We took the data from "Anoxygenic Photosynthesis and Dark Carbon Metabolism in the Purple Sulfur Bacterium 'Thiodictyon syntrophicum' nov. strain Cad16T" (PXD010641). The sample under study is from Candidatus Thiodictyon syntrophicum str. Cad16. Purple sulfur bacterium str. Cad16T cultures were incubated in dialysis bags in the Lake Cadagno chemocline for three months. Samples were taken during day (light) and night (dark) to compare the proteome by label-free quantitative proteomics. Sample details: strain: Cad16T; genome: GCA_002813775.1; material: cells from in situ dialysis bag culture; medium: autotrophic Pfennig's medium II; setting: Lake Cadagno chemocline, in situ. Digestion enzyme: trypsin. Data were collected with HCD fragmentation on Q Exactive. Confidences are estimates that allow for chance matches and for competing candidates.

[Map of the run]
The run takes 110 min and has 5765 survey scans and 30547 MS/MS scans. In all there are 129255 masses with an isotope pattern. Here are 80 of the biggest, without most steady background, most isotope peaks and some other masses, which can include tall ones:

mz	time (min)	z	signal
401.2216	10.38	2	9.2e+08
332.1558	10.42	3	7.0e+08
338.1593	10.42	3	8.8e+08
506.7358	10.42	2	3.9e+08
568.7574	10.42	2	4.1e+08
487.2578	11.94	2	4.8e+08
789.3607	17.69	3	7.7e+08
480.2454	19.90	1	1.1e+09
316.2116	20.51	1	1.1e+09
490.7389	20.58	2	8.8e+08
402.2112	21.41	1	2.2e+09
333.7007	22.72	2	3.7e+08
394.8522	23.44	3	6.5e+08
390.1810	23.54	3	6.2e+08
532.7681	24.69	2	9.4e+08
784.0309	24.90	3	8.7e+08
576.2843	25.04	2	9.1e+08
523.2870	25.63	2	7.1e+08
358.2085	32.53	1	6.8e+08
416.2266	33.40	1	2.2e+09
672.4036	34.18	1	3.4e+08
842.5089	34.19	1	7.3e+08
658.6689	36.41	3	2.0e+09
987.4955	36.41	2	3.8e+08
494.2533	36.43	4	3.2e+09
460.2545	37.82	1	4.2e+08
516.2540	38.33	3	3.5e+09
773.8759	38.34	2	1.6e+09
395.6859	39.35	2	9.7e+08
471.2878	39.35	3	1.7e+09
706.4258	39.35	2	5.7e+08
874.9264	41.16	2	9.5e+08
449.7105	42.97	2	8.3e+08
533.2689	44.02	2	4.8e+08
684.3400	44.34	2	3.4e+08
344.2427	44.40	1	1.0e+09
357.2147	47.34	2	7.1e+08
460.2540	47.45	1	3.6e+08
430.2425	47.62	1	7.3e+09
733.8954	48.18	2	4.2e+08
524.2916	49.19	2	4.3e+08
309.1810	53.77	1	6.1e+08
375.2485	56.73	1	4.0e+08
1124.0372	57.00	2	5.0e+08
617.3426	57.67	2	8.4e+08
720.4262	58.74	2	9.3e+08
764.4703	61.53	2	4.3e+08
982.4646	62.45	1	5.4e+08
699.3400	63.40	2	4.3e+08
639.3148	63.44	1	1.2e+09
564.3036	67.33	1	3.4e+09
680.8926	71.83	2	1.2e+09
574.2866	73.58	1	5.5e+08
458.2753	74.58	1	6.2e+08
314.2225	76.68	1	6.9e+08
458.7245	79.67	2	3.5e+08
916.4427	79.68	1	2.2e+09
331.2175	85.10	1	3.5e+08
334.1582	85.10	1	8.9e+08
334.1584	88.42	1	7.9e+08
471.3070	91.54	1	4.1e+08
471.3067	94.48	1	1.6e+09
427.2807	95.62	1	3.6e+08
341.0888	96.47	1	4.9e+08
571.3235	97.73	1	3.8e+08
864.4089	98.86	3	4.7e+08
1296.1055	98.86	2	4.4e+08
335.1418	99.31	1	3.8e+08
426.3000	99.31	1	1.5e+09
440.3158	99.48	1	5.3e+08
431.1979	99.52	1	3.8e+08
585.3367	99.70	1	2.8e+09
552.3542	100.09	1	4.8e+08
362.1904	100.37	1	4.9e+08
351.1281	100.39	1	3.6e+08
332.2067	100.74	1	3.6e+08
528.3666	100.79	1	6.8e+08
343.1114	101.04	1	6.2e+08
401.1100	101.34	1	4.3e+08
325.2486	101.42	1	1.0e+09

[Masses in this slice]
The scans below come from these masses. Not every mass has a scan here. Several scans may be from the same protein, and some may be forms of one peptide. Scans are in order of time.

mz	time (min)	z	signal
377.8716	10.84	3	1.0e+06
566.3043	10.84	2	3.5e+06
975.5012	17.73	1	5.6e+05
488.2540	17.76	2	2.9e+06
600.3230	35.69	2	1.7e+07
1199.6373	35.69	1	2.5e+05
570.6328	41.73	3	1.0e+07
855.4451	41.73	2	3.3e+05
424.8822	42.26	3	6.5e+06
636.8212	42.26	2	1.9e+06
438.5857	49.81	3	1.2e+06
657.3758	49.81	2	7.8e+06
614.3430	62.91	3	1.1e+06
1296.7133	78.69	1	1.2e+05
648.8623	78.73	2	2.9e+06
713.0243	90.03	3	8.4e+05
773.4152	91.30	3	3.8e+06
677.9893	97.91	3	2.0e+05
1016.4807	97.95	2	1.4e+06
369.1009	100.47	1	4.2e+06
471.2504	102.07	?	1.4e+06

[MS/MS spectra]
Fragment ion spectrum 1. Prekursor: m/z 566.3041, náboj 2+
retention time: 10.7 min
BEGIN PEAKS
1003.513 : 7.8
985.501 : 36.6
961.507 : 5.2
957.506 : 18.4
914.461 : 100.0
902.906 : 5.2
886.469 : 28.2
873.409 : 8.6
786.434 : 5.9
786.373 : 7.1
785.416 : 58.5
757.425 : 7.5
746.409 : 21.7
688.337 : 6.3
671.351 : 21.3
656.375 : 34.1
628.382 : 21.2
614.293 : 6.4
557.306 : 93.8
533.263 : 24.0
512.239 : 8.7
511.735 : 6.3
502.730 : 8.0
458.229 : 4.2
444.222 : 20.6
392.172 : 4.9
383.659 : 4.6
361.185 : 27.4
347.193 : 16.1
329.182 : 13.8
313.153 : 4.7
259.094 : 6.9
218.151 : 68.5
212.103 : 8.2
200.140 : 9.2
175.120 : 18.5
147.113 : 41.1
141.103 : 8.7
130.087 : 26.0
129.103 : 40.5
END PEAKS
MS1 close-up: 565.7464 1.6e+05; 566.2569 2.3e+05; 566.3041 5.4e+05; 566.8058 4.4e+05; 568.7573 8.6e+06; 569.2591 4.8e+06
Top candidate: RASEIVEEAK
Confidence in the match: 99%
Alternatives: none close
From: ATP synthase subunit b (atpF, A0A2K8UG84, Candidatus Thiodictyon)
Peak labels:
- y1, 147.113
- y2, 218.151
- y3, 347.193
- b4, 444.222
- b5, 557.306
- b6, 656.375
- b7, 785.416
- b8, 914.461
- b9, 985.501
- y1-H2O, 129.103
- y1-NH3, 130.087
- y2-H2O, 200.140
- y3-H2O, 329.182
- y4-H2O, 458.229
- a6, 628.382
- a7, 757.425
- a8, 886.469
- a9, 957.506
- int. EE, 259.094
Probably co-isolated: GGSGSDNPVGER (2+, m/z 566.26): y1 175.120, y3 361.185, y6 671.351, y7 786.373, y8 873.409

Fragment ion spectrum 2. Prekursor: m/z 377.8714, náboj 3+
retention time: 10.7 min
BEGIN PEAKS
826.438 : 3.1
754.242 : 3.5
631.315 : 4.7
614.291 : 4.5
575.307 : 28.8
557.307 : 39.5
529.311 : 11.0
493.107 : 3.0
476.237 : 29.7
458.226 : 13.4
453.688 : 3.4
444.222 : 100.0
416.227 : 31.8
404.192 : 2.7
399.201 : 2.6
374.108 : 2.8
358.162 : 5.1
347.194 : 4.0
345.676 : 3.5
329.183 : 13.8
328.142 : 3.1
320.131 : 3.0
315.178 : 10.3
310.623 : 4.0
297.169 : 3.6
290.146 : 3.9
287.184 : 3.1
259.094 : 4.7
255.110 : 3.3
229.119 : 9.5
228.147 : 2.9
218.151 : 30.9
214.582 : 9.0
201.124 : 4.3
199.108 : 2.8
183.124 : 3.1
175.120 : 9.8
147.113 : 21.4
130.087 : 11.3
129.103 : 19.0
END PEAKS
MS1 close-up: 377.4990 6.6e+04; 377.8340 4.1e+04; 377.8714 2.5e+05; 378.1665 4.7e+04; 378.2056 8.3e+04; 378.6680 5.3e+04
The same neutral mass as scan 1, at another charge and at about the same time. Shared peaks include that scan's b4, b5, y1, y2 and y3.
Top candidate: RASEIVEEAK
Confidence in the match: 99%
Alternatives: none close
From: ATP synthase subunit b (atpF, A0A2K8UG84, Candidatus Thiodictyon)
Peak labels:
- y1, 147.113
- y2, 218.151
- y3, 347.194
- y4, 476.237
- y5, 575.307
- b2, 228.147
- b3, 315.178
- b4, 444.222
- b5, 557.307
- y1-H2O, 129.103
- y1-NH3, 130.087
- y2-NH3, 201.124
- y3-H2O, 329.183
- y4-H2O, 458.226
- b3-H2O, 297.169
- a3, 287.184
- a4, 416.227
- a5, 529.311
- int. VE, 229.119
- int. EE, 259.094
- int. VEE, 358.162

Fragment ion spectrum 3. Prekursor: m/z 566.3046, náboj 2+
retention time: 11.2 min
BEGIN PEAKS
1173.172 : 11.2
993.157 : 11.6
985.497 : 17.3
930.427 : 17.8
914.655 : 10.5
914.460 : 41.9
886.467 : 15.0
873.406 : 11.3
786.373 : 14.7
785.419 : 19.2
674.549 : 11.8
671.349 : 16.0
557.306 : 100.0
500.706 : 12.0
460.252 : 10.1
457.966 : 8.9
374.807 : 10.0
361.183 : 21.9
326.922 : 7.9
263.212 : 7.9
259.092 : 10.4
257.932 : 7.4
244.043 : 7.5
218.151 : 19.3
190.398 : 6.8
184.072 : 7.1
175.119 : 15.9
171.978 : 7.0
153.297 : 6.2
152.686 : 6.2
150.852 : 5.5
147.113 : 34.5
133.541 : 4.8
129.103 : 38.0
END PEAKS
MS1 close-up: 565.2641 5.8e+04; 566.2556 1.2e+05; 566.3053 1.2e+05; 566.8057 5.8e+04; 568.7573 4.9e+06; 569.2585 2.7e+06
The same precursor as scan 1. Shared peaks include scan 1's b5, b7, b8, b9, y1 and y2.
Top candidate: RASEIVEEAK
Confidence in the match: 90%
Alternatives: none close
From: ATP synthase subunit b (atpF, A0A2K8UG84, Candidatus Thiodictyon)
Peak labels:
- y1, 147.113
- y2, 218.151
- b5, 557.306
- b7, 785.419
- b8, 914.460
- b9, 985.497
- y1-H2O, 129.103
- a8, 886.467
- int. EE, 259.092
Probably co-isolated: GGSGSDNPVGER (2+, m/z 566.26): y1 175.119, y3 361.183, y4 460.252, y6 671.349, y7 786.373, y8 873.406, y9 930.427

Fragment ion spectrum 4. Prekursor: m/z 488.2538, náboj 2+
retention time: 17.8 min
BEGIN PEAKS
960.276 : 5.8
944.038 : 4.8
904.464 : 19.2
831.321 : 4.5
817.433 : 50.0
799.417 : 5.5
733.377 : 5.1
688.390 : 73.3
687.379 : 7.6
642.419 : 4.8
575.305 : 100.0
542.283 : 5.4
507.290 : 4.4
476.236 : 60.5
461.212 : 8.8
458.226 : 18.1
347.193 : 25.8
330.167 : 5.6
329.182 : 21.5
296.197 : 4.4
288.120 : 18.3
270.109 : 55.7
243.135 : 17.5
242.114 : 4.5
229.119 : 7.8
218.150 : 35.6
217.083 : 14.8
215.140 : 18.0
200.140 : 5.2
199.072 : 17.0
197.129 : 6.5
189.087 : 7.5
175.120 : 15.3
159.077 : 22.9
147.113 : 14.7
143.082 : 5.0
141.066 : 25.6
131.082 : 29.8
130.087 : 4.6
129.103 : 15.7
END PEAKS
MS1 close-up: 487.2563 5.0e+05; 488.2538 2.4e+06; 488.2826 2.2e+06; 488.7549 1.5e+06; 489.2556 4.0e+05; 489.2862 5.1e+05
Against scan 2, the neutral mass is about 156.10 Da lighter. Shared peaks include that scan's y1, y2, y3, y4 and y5. Shifted by that mass: scan 2's b3 to 159.077 (b2 here), b4 to 288.120 (b3 here).
Top candidate: ASEIVEEAK
Confidence in the match: 99%
Alternatives: none close
From: ATP synthase subunit b (atpF, A0A2K8UG84, Candidatus Thiodictyon)
Peak labels:
- y1, 147.113
- y2, 218.150
- y3, 347.193
- y4, 476.236
- y5, 575.305
- y6, 688.390
- y7, 817.433
- y8, 904.464
- b2, 159.077
- b3, 288.120
- y1-H2O, 129.103
- y1-NH3, 130.087
- y2-H2O, 200.140
- y3-H2O, 329.182
- y3-NH3, 330.167
- y4-H2O, 458.226
- y7-H2O, 799.417
- b2-H2O, 141.066
- b3-H2O, 270.109
- a2, 131.082
- int. SE-CO, 189.087
- int. SE-H2O, 199.072
- int. EI-CO, 215.140
- int. SE, 217.083
- int. VE, 229.119
- int. EI, 243.135

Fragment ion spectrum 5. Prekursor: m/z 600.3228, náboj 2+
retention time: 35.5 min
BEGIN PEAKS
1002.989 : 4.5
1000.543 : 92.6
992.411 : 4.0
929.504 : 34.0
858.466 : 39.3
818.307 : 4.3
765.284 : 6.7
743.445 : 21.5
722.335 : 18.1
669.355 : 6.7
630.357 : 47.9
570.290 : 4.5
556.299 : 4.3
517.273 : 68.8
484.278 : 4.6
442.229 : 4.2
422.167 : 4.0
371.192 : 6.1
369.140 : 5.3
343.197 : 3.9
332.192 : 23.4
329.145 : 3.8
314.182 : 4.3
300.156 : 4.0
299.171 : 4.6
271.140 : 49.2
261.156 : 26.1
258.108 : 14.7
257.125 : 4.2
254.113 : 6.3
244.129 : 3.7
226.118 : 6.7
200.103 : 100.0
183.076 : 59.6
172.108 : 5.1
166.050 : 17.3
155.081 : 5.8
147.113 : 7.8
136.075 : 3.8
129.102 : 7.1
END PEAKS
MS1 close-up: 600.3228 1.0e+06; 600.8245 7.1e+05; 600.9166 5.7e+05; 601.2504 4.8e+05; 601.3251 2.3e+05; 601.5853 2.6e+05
Top candidate: AQAADILGQANK
Confidence in the match: 99%
Alternatives: none close
From: ATP synthase subunit b (atpF, A0A2K8UG84, Candidatus Thiodictyon)
Peak labels:
- y1, 147.113
- y2, 261.156
- y3, 332.192
- y5, 517.273
- y6, 630.357
- y7, 743.445
- y8, 858.466
- y9, 929.504
- y10, 1000.543
- b2, 200.103
- b3, 271.140
- b6, 570.290
- y1-H2O, 129.102
- y2-NH3, 244.129
- y3-H2O, 314.182
- b2-NH3, 183.076
- b3-NH3, 254.113
- a2, 172.108
- int. GQA, 257.125
- int. AAD, 258.108
- int. LGQ, 299.171
- int. ADI, 300.156
- int. AADI, 371.192

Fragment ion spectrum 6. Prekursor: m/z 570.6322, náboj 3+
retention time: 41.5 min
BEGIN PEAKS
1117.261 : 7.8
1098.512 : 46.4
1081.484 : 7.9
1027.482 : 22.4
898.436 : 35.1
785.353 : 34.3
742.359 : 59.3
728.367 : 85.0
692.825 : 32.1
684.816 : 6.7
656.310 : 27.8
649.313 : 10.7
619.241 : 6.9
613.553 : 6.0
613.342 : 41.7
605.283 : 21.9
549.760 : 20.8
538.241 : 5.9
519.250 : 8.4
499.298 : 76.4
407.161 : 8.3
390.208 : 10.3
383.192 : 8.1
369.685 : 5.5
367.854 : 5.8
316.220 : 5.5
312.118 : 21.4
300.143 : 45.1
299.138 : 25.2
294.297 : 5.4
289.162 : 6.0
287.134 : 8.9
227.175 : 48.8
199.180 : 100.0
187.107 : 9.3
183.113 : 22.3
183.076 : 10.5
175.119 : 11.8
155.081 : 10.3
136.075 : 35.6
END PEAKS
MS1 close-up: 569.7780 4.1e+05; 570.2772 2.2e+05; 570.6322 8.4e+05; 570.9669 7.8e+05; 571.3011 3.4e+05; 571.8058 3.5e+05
Top candidate: LIVSAQAEIEHETNR
Confidence in the match: 99%
Alternatives: none close
From: ATP synthase subunit b (atpF, A0A2K8UG84, Candidatus Thiodictyon)
Peak labels:
- y1, 175.119
- y2, 289.162
- y3, 390.208
- y4, 519.250
- y5, 656.310
- y6, 785.353
- y7, 898.436
- y8, 1027.482
- y9, 1098.512
- y9 2+, 549.760
- y11 2+, 649.313
- y12 2+, 692.825
- y13 2+, 742.359
- b2, 227.175
- y9-NH3, 1081.484
- y10-NH3 2+, 605.283
- a2, 199.180
- int. VS, 187.107
- int. SAQ, 287.134

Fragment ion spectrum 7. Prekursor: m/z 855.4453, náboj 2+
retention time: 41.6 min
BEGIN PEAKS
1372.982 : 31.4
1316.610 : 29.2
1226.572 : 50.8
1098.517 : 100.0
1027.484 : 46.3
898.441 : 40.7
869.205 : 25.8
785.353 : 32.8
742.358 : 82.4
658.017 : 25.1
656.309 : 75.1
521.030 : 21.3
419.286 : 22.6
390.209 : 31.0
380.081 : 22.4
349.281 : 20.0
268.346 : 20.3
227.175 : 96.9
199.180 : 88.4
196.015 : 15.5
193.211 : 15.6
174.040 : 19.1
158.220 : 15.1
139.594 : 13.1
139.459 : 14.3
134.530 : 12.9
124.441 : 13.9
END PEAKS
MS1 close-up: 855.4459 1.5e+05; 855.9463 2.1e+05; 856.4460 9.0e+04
Same neutral mass as scan 6, at another charge and at about the same time. Recurring here: scan 6's b2, y3, y5, y6, y7, y8, y9 and y13 2+.
Top candidate: LIVSAQAEIEHETNR
Confidence in the match: 99%
Alternatives: none close
From: ATP synthase subunit b (atpF, A0A2K8UG84, Candidatus Thiodictyon)
Peak labels:
- y3, 390.209
- y5, 656.309
- y6, 785.353
- y7, 898.441
- y8, 1027.484
- y9, 1098.517
- y10, 1226.572
- y13 2+, 742.358
- b2, 227.175
- a2, 199.180

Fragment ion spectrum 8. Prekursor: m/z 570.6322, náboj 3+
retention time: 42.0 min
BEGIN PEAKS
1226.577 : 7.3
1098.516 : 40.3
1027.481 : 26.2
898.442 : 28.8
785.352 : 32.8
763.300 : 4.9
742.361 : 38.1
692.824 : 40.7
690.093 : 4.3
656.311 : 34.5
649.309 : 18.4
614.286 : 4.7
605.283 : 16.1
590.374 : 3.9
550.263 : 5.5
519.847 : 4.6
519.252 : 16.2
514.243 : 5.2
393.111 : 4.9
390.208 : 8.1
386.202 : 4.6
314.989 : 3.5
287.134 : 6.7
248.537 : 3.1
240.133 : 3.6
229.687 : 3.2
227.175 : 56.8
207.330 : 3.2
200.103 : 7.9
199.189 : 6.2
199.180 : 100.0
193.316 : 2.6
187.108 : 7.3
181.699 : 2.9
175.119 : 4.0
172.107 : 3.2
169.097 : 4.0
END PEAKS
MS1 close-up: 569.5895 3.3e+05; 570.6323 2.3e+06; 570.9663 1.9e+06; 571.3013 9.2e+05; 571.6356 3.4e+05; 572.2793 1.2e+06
The same precursor as scan 6. Shared peaks include that scan's y5, y6, y7, y8, y9, y11 2+, y12 2+ and y13 2+.
Top candidate: LIVSAQAEIEHETNR
Confidence in the match: 99%
Alternatives: none close
From: ATP synthase subunit b (atpF, A0A2K8UG84, Candidatus Thiodictyon)
Peak labels:
- y1, 175.119
- y3, 390.208
- y4, 519.252
- y5, 656.311
- y6, 785.352
- y7, 898.442
- y8, 1027.481
- y8 2+, 514.243
- y9, 1098.516
- y10, 1226.577
- y11 2+, 649.309
- y12 2+, 692.824
- y13 2+, 742.361
- b2, 227.175
- y10-NH3 2+, 605.283
- a2, 199.180
- int. VS-H2O, 169.097
- int. AQ-CO, 172.107
- int. VS, 187.108
- int. AQ, 200.103
- int. SAQ, 287.134
- int. VSAQ, 386.202

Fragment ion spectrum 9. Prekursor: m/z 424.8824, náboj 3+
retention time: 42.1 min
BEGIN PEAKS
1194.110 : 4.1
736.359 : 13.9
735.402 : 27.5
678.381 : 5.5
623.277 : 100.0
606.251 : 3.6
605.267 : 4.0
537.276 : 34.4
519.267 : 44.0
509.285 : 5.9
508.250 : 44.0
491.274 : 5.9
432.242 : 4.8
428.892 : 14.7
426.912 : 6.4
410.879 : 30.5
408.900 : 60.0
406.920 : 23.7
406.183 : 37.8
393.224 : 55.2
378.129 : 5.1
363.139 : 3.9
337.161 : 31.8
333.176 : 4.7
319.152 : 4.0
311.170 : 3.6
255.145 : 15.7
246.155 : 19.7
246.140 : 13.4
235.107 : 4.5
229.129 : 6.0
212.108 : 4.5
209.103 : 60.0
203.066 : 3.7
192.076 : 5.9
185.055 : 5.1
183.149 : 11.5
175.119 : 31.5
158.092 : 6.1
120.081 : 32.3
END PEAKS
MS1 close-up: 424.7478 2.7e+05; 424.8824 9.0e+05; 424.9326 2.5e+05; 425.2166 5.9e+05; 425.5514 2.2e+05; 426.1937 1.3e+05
Top candidate: AHQSIIDDFAR
Confidence in the match: 99%
Alternatives: none close
From: ATP synthase subunit b (atpF, A0A2K8UG84, Candidatus Thiodictyon)
Peak labels:
- y1, 175.119
- y2, 246.155
- y3, 393.224
- y4, 508.250
- y5, 623.277
- y6, 736.359
- b2, 209.103
- b3, 337.161
- b5, 537.276
- y1-NH3, 158.092
- y2-NH3, 229.129
- y5-H2O, 605.267
- y5-NH3, 606.251
- b3-H2O, 319.152
- b4-H2O, 406.183
- b5-H2O, 519.267
- a5, 509.285
- int. DDF, 378.129
- imm F, 120.081

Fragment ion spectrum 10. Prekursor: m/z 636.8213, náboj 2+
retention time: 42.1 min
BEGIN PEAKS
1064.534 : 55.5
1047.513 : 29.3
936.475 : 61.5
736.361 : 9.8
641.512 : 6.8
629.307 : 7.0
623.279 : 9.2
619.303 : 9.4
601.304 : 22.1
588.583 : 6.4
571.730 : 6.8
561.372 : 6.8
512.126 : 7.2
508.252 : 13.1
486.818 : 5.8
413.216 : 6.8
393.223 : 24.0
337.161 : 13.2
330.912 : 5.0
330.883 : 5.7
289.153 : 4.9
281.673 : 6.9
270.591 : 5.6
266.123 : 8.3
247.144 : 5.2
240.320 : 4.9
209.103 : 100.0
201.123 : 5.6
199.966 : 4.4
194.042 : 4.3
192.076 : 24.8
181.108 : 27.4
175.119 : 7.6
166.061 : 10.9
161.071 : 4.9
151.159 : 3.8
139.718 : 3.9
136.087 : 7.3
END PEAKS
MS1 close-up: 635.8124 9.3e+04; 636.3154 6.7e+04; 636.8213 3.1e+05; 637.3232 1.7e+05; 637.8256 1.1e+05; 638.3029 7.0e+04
The same neutral mass as scan 9, in a different charge state and at about the same time. The peaks in common include scan 9's b2, b3, y1, y3, y4, y5 and y6.
Top candidate: AHQSIIDDFAR
Confidence in the match: 99%
Alternatives: none close
From: ATP synthase subunit b (atpF, A0A2K8UG84, Candidatus Thiodictyon)
Peak labels:
- y1, 175.119
- y3, 393.223
- y4, 508.252
- y5, 623.279
- y6, 736.361
- y8, 936.475
- y9, 1064.534
- y10 2+, 601.304
- b2, 209.103
- b3, 337.161
- y9-NH3, 1047.513
- a2, 181.108
- int. SI, 201.123
- int. HQ, 266.123

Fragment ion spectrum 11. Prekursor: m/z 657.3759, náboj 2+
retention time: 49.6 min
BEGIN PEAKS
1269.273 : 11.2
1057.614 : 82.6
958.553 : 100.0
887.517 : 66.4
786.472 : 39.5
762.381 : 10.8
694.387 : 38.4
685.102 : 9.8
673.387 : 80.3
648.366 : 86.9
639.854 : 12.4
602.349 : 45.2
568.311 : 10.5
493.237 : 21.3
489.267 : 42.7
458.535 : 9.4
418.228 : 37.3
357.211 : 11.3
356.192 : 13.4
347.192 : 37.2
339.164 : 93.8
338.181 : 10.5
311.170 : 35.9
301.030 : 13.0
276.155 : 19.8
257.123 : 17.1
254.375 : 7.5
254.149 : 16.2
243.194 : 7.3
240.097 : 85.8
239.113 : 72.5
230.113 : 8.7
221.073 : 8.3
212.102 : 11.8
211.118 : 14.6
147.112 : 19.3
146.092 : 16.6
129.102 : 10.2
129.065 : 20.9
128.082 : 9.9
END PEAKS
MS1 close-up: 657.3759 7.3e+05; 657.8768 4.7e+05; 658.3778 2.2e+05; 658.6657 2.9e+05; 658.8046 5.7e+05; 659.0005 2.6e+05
Top candidate: QQVATLAIAAAEK
Confidence in the match: 99%
Alternatives: none close
From: ATP synthase subunit b (atpF, A0A2K8UG84, Candidatus Thiodictyon)
Peak labels:
- y1, 147.112
- y2, 276.155
- y3, 347.192
- y4, 418.228
- y5, 489.267
- y6, 602.349
- y7, 673.387
- y8, 786.472
- y9, 887.517
- y10, 958.553
- y11, 1057.614
- b2, 257.123
- b3, 356.192
- y1-H2O, 129.102
- b2-H2O, 239.113
- b2-NH3, 240.097
- b3-H2O, 338.181
- b3-NH3, 339.164
- b7-H2O, 694.387
- p-H2O 2+, 648.366
- int. ATLA, 357.211

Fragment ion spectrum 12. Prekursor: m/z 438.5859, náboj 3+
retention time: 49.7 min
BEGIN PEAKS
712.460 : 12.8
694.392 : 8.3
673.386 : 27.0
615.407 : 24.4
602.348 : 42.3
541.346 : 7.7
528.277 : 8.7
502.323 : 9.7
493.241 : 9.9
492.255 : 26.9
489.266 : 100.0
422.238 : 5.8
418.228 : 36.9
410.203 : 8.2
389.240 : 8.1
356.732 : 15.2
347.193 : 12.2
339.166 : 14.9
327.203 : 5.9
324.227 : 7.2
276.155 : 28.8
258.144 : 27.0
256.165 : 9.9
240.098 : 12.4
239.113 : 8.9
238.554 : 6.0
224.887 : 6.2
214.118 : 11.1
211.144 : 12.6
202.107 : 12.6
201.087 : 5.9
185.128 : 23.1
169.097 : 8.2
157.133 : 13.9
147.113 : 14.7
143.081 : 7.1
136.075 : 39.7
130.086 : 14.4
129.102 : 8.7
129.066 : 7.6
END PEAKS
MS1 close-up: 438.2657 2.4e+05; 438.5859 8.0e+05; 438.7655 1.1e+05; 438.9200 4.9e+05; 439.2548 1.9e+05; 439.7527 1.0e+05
The same neutral mass as scan 11, at another charge and at about the same time. Shared peaks include that scan's y1, y2, y3, y4, y5, y6 and y7.
Top candidate: QQVATLAIAAAEK
Confidence in the match: 99%
Alternatives: none close
From: ATP synthase subunit b (atpF, A0A2K8UG84, Candidatus Thiodictyon)
Peak labels:
- y1, 147.113
- y2, 276.155
- y3, 347.193
- y4, 418.228
- y5, 489.266
- y6, 602.348
- y7, 673.386
- b5, 528.277
- y1-H2O, 129.102
- y1-NH3, 130.086
- y2-H2O, 258.144
- b2-H2O, 239.113
- b2-NH3, 240.098
- b3-NH3, 339.166
- b4-NH3, 410.203
- b7-H2O, 694.392
- int. AA, 143.081
- int. LA-CO, 157.133
- int. LA, 185.128
- int. AE, 201.087
- int. AAA, 214.118
- int. AIA, 256.165
- int. AIAA, 327.203
Probably co-isolated: YPLLIEK (2+, m/z 438.27): y3 389.240, y4 502.323, y5 615.407, y6 712.460

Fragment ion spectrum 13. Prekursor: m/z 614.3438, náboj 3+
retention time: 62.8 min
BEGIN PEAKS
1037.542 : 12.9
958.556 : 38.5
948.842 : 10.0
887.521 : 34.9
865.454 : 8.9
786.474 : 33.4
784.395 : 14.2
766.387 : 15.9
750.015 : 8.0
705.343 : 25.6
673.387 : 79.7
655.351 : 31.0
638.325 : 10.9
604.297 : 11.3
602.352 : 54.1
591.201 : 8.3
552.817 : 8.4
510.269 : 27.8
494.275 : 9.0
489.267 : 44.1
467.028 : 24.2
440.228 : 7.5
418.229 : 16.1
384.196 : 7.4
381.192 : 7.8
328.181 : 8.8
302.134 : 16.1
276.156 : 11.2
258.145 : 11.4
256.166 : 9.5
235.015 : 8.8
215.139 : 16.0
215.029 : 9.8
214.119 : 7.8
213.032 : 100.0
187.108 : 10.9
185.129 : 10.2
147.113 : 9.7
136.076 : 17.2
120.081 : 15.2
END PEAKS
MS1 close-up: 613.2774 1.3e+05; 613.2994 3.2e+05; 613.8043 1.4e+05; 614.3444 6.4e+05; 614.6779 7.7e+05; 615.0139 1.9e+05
Relative to scan 11, this peptide measures about 527.27 Da heavier. Recurring here: that scan's y2, y4, y5, y6, y7, y8, y9 and y10. Moved by the same mass: scan 11's b2 to 784.395 (b6 here).
Top candidate: EELRQQVATLAIAAAEK
Confidence in the match: 99%
Alternatives: none close
From: ATP synthase subunit b (atpF, A0A2K8UG84, Candidatus Thiodictyon)
Peak labels:
- y1, 147.113
- y2, 276.156
- y4, 418.229
- y5, 489.267
- y6, 602.352
- y7, 673.387
- y8, 786.474
- y9, 887.521
- y10, 958.556
- b6, 784.395
- y2-H2O, 258.145
- b4-H2O, 510.269
- b5-H2O, 638.325
- b6-H2O, 766.387
- b7-H2O, 865.454
- b9-H2O, 1037.542
- int. LA, 185.129
- int. AAA, 214.119
- int. TL, 215.139
- int. AIA, 256.166

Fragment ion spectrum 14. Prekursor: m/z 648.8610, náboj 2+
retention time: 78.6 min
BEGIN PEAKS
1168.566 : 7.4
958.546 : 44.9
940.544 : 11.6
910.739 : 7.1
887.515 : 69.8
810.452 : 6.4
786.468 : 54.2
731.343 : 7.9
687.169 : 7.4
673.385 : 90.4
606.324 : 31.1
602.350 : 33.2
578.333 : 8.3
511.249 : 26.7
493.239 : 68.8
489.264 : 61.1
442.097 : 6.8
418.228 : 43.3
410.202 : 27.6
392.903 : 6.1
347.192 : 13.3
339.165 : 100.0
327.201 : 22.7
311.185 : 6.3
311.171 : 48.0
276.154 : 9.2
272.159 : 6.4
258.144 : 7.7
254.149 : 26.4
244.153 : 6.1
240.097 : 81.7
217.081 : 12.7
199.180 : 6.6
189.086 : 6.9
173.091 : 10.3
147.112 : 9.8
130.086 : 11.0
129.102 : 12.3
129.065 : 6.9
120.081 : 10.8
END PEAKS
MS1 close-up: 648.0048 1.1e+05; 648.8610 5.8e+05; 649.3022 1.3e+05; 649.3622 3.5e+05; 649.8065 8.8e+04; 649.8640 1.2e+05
Against scan 12, the neutral mass is about 17.03 Da lighter. Recurring here: that scan's y1, y2, y3, y4, y5, y6 and y7. Moved by the same mass: scan 12's b5 to 511.249.
Top candidate: (pyro)-QQVATLAIAAAEK
Confidence in the match: 99%
Alternatives: none close
From: ATP synthase subunit b (atpF, A0A2K8UG84, Candidatus Thiodictyon)
Peak labels:
- y1, 147.112
- y2, 276.154
- y3, 347.192
- y4, 418.228
- y5, 489.264
- y6, 602.350
- y7, 673.385
- y8, 786.468
- y9, 887.515
- y10, 958.546
- b2, 240.097
- b3, 339.165
- b4, 410.202
- b5, 511.249
- y1-H2O, 129.102
- y1-NH3, 130.086
- y2-H2O, 258.144
- y10-H2O, 940.544
- b5-H2O, 493.239
- b6-H2O, 606.324
- a3, 311.171
- int. AT, 173.091
- int. VAT-H2O, 254.149
- int. VAT, 272.159
- int. AIAA, 327.201

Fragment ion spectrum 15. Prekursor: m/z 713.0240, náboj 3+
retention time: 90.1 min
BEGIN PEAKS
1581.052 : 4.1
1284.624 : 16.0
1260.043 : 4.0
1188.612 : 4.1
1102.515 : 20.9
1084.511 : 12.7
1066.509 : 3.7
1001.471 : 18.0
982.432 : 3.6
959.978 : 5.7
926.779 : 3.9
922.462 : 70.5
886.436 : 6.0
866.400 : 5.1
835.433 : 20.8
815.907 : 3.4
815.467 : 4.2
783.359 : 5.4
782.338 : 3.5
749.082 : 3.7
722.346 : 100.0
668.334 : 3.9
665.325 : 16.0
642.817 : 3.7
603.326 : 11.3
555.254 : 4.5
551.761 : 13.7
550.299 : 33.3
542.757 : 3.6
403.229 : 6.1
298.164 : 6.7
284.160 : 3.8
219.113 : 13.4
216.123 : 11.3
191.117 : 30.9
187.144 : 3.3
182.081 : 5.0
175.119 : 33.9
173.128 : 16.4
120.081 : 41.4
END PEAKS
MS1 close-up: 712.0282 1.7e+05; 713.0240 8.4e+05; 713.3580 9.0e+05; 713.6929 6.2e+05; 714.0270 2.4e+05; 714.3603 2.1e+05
Top candidate: AFLDRPADDTLSLGDFLDR
Confidence in the match: 99%
Alternatives: none close
From: NAD/FAD-binding protein (THSYN_25300, A0A2K8UEA3, Candidatus Thiodictyon)
Peak labels:
- y1, 175.119
- y3, 403.229
- y4, 550.299
- y5, 665.325
- y6, 722.346
- y7, 835.433
- y8, 922.462
- y17 2+, 959.978
- b2, 219.113
- b5, 603.326
- b8, 886.436
- b9, 1001.471
- b10, 1102.515
- b10 2+, 551.761
- b10-H2O, 1084.511
- b10-H2O 2+, 542.757
- b12-H2O, 1284.624
- b12-H2O 2+, 642.817
- a2, 191.117
- imm F, 120.081

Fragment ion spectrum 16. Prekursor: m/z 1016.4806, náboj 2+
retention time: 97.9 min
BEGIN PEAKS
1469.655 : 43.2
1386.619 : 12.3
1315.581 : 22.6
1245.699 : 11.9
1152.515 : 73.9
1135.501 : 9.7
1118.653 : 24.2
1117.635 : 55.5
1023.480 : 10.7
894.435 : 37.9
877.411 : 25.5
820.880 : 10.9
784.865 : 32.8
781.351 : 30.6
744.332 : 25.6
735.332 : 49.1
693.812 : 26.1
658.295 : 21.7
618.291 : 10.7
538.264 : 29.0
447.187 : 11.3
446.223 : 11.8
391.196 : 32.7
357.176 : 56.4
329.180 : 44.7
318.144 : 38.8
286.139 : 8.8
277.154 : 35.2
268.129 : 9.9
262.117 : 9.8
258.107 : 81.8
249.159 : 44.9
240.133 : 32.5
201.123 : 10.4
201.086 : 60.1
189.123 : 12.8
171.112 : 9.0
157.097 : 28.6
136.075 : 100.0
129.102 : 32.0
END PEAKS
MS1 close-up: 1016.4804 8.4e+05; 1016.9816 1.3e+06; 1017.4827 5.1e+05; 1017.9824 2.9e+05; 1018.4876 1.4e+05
Top candidate: YLNFDQIEEYATVAEGVA
Confidence in the match: 99%
Alternatives: none close
From: Aconitate hydratase B (THSYN_10410, A0A2K8U8E1, Candidatus Thiodictyon)
Peak labels:
- y2, 189.123
- y5, 446.223
- b2, 277.154
- b3, 391.196
- b4, 538.264
- b6, 781.351
- b7, 894.435
- b8, 1023.480
- b9, 1152.515
- b10, 1315.581
- b11, 1386.619
- y2-H2O, 171.112
- y4-H2O, 357.176
- b7-NH3, 877.411
- b9-NH3, 1135.501
- b12-H2O, 1469.655
- a2, 249.159
- int. GV-CO, 129.102
- int. GV, 157.097
- int. AE, 201.086
- int. TV, 201.123
- int. AEG, 258.107
- int. NF, 262.117
- int. EGV-H2O, 268.129
- int. EGV, 286.139
- imm Y, 136.075

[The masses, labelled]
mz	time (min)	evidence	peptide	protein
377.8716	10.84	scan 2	RASEIVEEAK	atpF
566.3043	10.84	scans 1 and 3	RASEIVEEAK	atpF
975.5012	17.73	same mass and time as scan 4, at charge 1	ASEIVEEAK	atpF
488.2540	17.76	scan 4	ASEIVEEAK	atpF
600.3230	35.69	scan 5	AQAADILGQANK	atpF
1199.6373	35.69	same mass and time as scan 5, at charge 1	AQAADILGQANK	atpF
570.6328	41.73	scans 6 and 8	LIVSAQAEIEHETNR	atpF
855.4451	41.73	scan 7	LIVSAQAEIEHETNR	atpF
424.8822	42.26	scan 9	AHQSIIDDFAR	atpF
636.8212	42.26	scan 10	AHQSIIDDFAR	atpF
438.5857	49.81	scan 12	QQVATLAIAAAEK	atpF
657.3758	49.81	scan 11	QQVATLAIAAAEK	atpF
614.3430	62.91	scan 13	EELRQQVATLAIAAAEK	atpF
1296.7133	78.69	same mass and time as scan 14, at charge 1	(pyro)-QQVATLAIAAAEK	atpF
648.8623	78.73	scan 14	(pyro)-QQVATLAIAAAEK	atpF
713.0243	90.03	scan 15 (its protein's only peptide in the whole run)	AFLDRPADDTLSLGDFLDR	NAD/FAD-binding protein (A0A2K8UEA3) (rests on one peptide)
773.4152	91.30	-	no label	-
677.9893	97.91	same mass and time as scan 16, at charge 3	YLNFDQIEEYATVAEGVA	Aconitate hydratase B (A0A2K8U8E1)
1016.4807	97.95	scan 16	YLNFDQIEEYATVAEGVA	Aconitate hydratase B (A0A2K8U8E1)
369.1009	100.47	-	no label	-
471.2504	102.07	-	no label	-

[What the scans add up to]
- Scans 1, 2, 3, 4, 5, 6, 7, 8, 9, 10, 11, 12, 13 and 14: 7 peptides of ATP synthase subunit b (atpF, A0A2K8UG84, Candidatus Thiodictyon). These scans cover residues 70-91, 101-115, 118-134 and 144-154 of its 156 residues.